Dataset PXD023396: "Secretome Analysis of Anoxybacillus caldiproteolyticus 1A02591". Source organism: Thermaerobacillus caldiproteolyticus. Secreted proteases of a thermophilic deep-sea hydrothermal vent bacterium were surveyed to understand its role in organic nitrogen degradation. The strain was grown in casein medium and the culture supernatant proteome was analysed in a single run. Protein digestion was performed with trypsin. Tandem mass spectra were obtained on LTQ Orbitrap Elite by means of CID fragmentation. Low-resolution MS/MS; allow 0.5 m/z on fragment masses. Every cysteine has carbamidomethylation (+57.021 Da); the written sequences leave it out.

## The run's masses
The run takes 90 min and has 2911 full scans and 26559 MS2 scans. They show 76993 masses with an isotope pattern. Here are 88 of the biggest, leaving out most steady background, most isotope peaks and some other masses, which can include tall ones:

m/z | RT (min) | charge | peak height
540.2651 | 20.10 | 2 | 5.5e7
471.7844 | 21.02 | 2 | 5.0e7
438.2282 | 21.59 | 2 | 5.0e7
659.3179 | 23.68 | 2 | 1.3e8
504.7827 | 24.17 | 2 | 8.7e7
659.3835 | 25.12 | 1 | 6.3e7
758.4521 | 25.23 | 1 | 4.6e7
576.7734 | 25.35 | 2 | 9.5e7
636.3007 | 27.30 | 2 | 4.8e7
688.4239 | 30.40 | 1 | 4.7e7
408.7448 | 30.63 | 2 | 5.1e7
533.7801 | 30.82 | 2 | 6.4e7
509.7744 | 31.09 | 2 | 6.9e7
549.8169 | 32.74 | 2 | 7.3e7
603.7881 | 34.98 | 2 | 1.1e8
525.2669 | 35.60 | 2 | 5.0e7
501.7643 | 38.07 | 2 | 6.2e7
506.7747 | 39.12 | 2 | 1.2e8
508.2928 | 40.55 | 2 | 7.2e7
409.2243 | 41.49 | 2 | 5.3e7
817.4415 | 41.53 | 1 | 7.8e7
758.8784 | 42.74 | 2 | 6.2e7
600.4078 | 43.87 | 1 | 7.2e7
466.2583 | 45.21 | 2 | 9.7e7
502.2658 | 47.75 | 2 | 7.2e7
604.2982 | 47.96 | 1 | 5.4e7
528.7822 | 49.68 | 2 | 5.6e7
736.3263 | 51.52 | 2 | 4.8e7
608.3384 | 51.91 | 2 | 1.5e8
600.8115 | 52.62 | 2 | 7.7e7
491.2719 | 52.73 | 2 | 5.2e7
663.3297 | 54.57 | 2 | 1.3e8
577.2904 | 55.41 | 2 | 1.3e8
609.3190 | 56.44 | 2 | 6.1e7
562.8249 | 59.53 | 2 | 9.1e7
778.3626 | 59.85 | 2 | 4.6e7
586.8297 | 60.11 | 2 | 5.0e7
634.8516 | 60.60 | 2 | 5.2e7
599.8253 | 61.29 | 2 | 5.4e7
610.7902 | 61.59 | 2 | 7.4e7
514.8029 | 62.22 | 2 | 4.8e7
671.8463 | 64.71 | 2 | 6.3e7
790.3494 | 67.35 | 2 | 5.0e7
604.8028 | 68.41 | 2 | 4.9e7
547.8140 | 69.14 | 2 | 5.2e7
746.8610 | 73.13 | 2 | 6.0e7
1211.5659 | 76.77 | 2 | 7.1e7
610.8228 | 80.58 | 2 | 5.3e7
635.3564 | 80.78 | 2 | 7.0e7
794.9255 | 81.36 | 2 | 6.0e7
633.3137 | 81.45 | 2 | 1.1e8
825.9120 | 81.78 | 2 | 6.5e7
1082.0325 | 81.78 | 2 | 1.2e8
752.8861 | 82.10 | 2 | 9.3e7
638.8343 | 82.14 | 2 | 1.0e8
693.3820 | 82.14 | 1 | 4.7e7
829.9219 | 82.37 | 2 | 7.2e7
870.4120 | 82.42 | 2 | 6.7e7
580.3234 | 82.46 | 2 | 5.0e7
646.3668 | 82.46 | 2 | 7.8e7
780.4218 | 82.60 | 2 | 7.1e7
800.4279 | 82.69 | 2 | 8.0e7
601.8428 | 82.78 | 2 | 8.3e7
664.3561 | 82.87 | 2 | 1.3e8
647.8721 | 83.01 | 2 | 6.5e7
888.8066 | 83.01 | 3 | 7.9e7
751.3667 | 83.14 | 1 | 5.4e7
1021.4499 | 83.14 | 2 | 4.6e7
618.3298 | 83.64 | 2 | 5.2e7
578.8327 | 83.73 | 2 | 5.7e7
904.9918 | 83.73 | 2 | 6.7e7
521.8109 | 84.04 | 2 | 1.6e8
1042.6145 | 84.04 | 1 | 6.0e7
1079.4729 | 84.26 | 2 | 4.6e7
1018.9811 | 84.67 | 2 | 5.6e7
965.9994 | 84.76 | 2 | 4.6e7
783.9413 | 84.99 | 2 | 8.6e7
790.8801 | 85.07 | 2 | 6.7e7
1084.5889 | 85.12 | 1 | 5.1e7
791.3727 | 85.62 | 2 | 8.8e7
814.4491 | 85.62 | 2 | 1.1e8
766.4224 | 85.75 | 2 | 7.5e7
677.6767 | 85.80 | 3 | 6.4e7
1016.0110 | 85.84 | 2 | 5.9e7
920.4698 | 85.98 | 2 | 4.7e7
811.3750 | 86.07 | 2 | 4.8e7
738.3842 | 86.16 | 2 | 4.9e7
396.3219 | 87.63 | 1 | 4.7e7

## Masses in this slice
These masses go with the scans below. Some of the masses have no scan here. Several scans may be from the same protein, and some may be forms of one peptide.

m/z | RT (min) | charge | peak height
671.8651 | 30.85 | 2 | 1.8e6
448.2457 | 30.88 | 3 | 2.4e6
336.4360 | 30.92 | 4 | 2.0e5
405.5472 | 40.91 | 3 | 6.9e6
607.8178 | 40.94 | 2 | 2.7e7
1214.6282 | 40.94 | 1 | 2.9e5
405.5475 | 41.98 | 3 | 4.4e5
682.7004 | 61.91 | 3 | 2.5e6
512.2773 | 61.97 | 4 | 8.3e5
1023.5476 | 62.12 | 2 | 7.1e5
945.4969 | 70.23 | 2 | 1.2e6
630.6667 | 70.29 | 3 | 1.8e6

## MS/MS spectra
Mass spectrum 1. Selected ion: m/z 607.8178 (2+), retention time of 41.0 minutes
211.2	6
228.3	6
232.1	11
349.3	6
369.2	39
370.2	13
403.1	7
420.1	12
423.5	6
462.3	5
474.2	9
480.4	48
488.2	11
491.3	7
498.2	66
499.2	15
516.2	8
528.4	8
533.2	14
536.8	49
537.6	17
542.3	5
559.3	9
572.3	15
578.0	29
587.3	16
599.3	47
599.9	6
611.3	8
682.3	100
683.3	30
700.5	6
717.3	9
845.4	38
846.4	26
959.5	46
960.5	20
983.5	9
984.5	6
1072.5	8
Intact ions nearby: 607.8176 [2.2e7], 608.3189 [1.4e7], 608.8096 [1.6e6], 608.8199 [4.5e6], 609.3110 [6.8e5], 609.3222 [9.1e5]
Top candidate: AAINYAIEHGR (confidence 99%)
Peak assignments: a3 228.3 | y2 232.1 | y3 369.2 | b4 370.2 | y7^2 423.5 | y8^2 480.4 | y4 498.2 | y4 iso1 499.2 | b5-NH3 516.2 | b5 533.2 | y9^2 536.8 | y10^2 572.3 | b6-NH3 587.3 | precursor-H2O^2 599.3 | y5 611.3 | y6 682.3 | y6 iso1 683.3 | b7-NH3 700.5 | b7 717.3 | y7 845.4 | y8 959.5 | y8 iso1 960.5 | b9 983.5 | b9 iso1 984.5 | y9 1072.5

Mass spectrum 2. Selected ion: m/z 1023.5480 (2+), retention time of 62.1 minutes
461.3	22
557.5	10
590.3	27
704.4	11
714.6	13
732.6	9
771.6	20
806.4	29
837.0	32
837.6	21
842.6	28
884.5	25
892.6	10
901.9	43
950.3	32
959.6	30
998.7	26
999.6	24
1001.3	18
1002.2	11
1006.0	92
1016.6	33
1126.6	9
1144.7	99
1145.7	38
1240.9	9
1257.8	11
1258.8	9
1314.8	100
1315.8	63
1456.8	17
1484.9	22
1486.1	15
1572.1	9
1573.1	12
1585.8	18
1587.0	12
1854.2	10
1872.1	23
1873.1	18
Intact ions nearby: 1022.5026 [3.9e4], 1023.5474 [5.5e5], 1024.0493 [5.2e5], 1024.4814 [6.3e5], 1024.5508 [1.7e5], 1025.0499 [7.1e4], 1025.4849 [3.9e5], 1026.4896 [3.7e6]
Top candidate: FPETSGIGIKPISEEGTKR (confidence 99%)
Peak assignments: y4 461.3 | y5 590.3 | a7 704.4 | y13^2 714.6 | b7 732.6 | y7 806.4 | y16^2 837.0 | b9-H2O 884.5 | y17-H2O^2 892.6 | y17^2 901.9 | y18^2 950.3 | y9-H2O 998.7 | y9 1016.6 | y10-H2O 1126.6 | y10 1144.7 | y10 iso1 1145.7 | b12 1240.9 | y11 1257.8 | y11 iso1 1258.8 | y12 1314.8 | y12 iso1 1315.8 | b14 1456.8 | y14 1484.9 | y15 1572.1 | b15 1585.8 | b18-H2O 1854.2 | b18 1872.1 | b18 iso1 1873.1

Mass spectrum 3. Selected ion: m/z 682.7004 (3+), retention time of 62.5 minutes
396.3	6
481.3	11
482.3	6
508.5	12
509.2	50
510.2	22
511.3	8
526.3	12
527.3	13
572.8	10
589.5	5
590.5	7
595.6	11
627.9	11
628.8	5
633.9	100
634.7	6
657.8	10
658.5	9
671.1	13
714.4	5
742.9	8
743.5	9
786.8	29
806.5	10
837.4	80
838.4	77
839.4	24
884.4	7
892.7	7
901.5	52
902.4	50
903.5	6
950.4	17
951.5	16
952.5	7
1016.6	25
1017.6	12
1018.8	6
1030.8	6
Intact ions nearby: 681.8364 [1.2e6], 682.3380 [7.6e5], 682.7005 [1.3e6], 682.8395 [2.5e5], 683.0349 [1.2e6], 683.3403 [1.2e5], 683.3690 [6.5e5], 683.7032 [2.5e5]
Same neutral mass as scan 2, at another charge and at about the same time. The peaks in common include scan 2's y5, y7, y9, y16^2, y17^2 and y18^2.
Top candidate: FPETSGIGIKPISEEGTKR (confidence 99%)
Peak assignments: y9^2 509.2 | y10^2 572.8 | y5 590.5 | y18^3 633.9 | y12^2 657.8 | y14^2 742.9 | y15^2 786.8 | y7 806.5 | y16^2 837.4 | y17-H2O^2 892.7 | y17^2 901.5 | y18^2 950.4 | y9 1016.6 | y9 iso1 1017.6 | b10 1030.8

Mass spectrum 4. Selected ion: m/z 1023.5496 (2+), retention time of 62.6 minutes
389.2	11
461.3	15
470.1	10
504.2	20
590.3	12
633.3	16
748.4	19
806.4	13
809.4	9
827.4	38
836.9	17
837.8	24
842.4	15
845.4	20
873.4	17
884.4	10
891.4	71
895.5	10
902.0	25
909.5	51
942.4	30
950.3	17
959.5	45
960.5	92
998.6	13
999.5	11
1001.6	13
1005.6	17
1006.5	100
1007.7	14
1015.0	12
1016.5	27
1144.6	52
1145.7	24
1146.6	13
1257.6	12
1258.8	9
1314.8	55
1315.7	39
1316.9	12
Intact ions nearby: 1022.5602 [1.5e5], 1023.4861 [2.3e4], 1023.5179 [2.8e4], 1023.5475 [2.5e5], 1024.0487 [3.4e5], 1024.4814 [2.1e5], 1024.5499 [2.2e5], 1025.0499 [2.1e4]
Same precursor as scan 2. Recurring here: that scan's y5, y7, y9, y10, y11, y12, y16^2 and y18^2.
Top candidate: FPETSGIGIKPISEEGTKR (confidence 99%)
Peak assignments: y4 461.3 | y5 590.3 | y7 806.4 | y16^2 836.9 | b9-H2O 884.4 | y18^2 950.3 | y9-H2O 998.6 | y9 1016.5 | y10 1144.6 | y10 iso1 1145.7 | y11 1257.6 | y11 iso1 1258.8 | y12 1314.8 | y12 iso1 1315.7

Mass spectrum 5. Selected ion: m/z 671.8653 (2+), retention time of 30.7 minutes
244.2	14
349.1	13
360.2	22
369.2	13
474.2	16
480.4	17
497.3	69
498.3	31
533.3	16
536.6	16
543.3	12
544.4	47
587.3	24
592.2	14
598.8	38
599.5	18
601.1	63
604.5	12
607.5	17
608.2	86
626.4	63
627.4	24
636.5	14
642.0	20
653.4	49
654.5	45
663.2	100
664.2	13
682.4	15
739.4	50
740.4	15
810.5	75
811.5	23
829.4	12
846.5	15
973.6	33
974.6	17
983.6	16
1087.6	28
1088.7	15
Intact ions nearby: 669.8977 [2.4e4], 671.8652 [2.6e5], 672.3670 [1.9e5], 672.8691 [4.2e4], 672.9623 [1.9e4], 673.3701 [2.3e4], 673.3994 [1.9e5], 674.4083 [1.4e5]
Compared with scan 1, the neutral mass is about 128.10 Da heavier. The peaks in common include scan 1's b5 and b9. Shifted by that mass: that scan's y2 to 360.2 (y3 here), y3 to 497.3 (y4 here), y4 to 626.4 (y5 here), y5 to 739.4 (y6 here), y6 to 810.5 (y7 here).
Top candidate: AAINYAIEHGRK (confidence 99%)
Peak assignments: y3 360.2 | y4 497.3 | y4 iso1 498.3 | b5 533.3 | y9^2 544.4 | b6-NH3 587.3 | b11^2 598.8 | y10^2 601.1 | b6 604.5 | y5 626.4 | y5 iso1 627.4 | y11^2 636.5 | precursor-H2O^2 663.2 | y6 739.4 | y6 iso1 740.4 | y7 810.5 | y7 iso1 811.5 | b8-NH3 829.4 | b8 846.5 | y8 973.6 | y8 iso1 974.6 | b9 983.6 | y9 1087.6 | y9 iso1 1088.7

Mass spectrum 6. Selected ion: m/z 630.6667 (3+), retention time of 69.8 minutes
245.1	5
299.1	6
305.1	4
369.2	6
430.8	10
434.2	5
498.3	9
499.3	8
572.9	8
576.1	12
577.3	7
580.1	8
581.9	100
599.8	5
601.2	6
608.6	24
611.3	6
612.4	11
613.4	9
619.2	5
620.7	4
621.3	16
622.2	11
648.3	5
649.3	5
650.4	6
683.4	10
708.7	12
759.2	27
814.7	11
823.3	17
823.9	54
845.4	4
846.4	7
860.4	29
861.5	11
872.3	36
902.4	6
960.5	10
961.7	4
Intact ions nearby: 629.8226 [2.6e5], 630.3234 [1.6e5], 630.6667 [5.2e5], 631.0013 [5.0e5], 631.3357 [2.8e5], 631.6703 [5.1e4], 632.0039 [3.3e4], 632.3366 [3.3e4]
Compared with scan 3, the neutral mass is about 156.10 Da lighter. Shifted by that mass, divided by the ion's charge: scan 3's y5 to 434.2 (y4 here), y7 to 650.4 (y6 here), y9 to 860.4 (y8 here), y9^2 to 430.8 (y8^2 here), y12^2 to 580.1 (y11^2 here).
Top candidate: FPETSGIGIKPISEEGTK (confidence 99%)
Peak assignments: b2 245.1 | y3 305.1 | y8^2 430.8 | y4 434.2 | y11^2 580.1 | y17^3 581.9 | b6-H2O 601.2 | b6 619.2 | b12^2 621.3 | y6 650.4 | y14^2 708.7 | y15^2 759.2 | y16^2 823.9 | y8 860.4 | y8 iso1 861.5 | y17^2 or b17^2 872.3 | b9 902.4

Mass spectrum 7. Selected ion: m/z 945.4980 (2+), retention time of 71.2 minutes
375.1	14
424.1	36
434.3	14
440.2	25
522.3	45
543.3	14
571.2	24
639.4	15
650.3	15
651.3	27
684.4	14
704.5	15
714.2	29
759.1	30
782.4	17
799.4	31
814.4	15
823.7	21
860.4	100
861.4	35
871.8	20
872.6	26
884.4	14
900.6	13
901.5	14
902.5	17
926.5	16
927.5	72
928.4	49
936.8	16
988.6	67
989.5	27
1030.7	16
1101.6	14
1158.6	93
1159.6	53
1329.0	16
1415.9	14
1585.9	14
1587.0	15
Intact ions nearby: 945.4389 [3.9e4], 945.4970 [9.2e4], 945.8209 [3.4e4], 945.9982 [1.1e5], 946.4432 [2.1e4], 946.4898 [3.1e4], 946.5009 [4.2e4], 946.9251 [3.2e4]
The same neutral mass as scan 6, in a different charge state. Shared peaks include that scan's b9, y4, y6, y8, y15^2 and y16^2.
Top candidate: FPETSGIGIKPISEEGTK (confidence 99%)
Peak assignments: y4 434.3 | y6 650.3 | b7-H2O 714.2 | y15^2 759.1 | y16^2 823.7 | y8 860.4 | y8 iso1 861.4 | b9-H2O 884.4 | b9 902.5 | precursor-H2O^2 936.8 | y9 988.6 | y9 iso1 989.5 | y10 1101.6 | y11 1158.6 | y11 iso1 1159.6 | y13 1329.0 | y14 1415.9 | b15 1585.9 | b15 iso1 1587.0

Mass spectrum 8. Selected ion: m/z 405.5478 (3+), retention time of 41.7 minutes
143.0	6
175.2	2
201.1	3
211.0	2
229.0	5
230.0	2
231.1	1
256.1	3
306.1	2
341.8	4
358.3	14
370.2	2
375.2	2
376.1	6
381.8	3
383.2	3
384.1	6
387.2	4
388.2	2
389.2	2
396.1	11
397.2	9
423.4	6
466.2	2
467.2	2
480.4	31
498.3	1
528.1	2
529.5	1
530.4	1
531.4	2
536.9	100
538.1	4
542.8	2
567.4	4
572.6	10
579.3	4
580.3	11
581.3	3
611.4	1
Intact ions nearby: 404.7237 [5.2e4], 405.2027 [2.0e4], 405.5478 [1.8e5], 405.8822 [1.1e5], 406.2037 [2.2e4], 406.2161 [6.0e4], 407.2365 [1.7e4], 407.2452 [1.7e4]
The same neutral mass as scan 1, in a different charge state. Recurring here: scan 1's y5, y7^2, y8^2, y9^2 and y10^2.
Top candidate: AAINYAIEHGR (confidence 99%)
Peak assignments: b2 143.0 | b3 256.1 | y5^2 306.1 | y6^2 341.8 | y9^3 358.3 | y7^2 423.4 | y8^2 480.4 | y9^2 536.9 | y10^2 572.6 | y5 611.4

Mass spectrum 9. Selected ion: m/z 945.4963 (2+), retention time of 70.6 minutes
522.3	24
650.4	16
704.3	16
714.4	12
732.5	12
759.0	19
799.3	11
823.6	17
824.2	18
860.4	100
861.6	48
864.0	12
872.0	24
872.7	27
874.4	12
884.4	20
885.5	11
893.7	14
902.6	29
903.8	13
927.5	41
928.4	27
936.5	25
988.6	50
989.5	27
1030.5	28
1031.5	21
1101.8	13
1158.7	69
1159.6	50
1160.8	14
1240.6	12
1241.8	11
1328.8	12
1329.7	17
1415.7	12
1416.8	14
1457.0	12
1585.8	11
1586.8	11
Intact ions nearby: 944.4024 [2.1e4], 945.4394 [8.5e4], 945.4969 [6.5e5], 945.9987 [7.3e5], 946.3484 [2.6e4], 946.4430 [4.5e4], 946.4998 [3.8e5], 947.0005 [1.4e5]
The same neutral mass as scan 6, in a different charge state. The peaks in common include scan 6's b9, y6, y8, y15^2 and y16^2.
Top candidate: FPETSGIGIKPISEEGTK (confidence 99%)
Peak assignments: y6 650.4 | a7 704.3 | b7-H2O 714.4 | b7 732.5 | y15^2 759.0 | y16^2 823.6 | y8 860.4 | y8 iso1 861.6 | y17^2 872.0 | a9 874.4 | b9-H2O 884.4 | b9-H2O iso1 885.5 | b9 902.6 | b9 iso1 903.8 | precursor-H2O^2 936.5 | y9 988.6 | y9 iso1 989.5 | b10 1030.5 | b10 iso1 1031.5 | y10 1101.8 | y11 1158.7 | y11 iso1 1159.6 | b12 1240.6 | b12 iso1 1241.8 | y13 1328.8 | y14 1415.7 | y14 iso1 1416.8 | b14 1457.0 | b15 1585.8 | b15 iso1 1586.8

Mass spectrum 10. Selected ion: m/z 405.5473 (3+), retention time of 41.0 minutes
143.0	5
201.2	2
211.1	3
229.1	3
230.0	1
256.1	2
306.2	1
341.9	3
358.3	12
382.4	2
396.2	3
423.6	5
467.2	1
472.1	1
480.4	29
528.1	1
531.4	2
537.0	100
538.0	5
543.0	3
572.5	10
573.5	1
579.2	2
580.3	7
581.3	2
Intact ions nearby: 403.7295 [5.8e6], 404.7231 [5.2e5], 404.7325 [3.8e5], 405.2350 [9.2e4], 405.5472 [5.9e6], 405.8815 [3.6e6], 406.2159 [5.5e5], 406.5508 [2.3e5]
Same neutral mass as scan 1, in a different charge state and at about the same time. Recurring here: that scan's y8^2, y9^2 and y10^2.
Top candidate: AAINYAIEHGR (confidence 99%)
Peak assignments: b2 143.0 | b3 256.1 | y6^2 341.9 | y9^3 358.3 | y8^2 480.4 | y9^2 537.0 | y10^2 572.5

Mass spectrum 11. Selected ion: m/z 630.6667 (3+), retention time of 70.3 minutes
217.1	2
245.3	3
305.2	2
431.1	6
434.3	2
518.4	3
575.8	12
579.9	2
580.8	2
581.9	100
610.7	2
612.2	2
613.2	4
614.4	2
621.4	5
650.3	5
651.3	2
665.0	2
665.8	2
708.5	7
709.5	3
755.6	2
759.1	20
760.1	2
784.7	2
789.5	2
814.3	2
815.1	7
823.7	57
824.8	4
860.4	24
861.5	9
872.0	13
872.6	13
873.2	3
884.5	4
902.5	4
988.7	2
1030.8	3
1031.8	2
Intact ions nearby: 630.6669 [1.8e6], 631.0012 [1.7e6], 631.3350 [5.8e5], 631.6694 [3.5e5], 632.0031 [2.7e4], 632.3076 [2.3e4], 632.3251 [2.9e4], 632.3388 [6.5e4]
The same precursor as scan 6. The peaks in common include scan 6's y6, y8, y8^2, y11^2, y14^2, y15^2, y16^2 and y17^3.
Top candidate: FPETSGIGIKPISEEGTK (confidence 99%)
Peak assignments: a2 217.1 | b2 245.3 | y8^2 431.1 | y4 434.3 | y17-H2O^3 575.8 | y11^2 579.9 | y17^3 581.9 | y6 650.3 | y6 iso1 651.3 | y14^2 708.5 | y15^2 759.1 | b8 789.5 | y16^2 823.7 | y8 860.4 | y8 iso1 861.5 | y17^2 872.0 | b9-H2O 884.5 | b9 902.5 | y9 988.7 | b10 1030.8 | b10 iso1 1031.8

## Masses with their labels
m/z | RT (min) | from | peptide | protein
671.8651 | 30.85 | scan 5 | AAINYAIEHGRK | Isocitrate dehydrogenase [NADP] (A0A7V9Z4B3)
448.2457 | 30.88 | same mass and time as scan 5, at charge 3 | AAINYAIEHGRK | Isocitrate dehydrogenase [NADP] (A0A7V9Z4B3)
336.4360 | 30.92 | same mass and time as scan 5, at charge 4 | AAINYAIEHGRK | Isocitrate dehydrogenase [NADP] (A0A7V9Z4B3)
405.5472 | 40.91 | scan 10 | AAINYAIEHGR | Isocitrate dehydrogenase [NADP] (A0A7V9Z4B3)
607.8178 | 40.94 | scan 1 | AAINYAIEHGR | Isocitrate dehydrogenase [NADP] (A0A7V9Z4B3)
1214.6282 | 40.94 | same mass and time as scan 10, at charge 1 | AAINYAIEHGR | Isocitrate dehydrogenase [NADP] (A0A7V9Z4B3)
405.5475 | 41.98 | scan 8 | AAINYAIEHGR | Isocitrate dehydrogenase [NADP] (A0A7V9Z4B3)
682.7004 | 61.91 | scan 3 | FPETSGIGIKPISEEGTKR | Isocitrate dehydrogenase [NADP] (A0A7V9Z4B3)
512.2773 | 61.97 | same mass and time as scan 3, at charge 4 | FPETSGIGIKPISEEGTKR | Isocitrate dehydrogenase [NADP] (A0A7V9Z4B3)
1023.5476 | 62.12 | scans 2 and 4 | FPETSGIGIKPISEEGTKR | Isocitrate dehydrogenase [NADP] (A0A7V9Z4B3)
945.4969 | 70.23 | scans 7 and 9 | FPETSGIGIKPISEEGTK | Isocitrate dehydrogenase [NADP] (A0A7V9Z4B3)
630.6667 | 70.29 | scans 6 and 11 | FPETSGIGIKPISEEGTK | Isocitrate dehydrogenase [NADP] (A0A7V9Z4B3)

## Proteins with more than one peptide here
- Scans 1, 2, 3, 4, 5, 6, 7, 8, 9, 10 and 11: 4 peptides of Isocitrate dehydrogenase [NADP] (HNR31_000536, A0A7V9Z4B3, Thermaerobacillus caldiproteolyticus). These scans cover residues 181-199 and 203-214 of its 424 residues.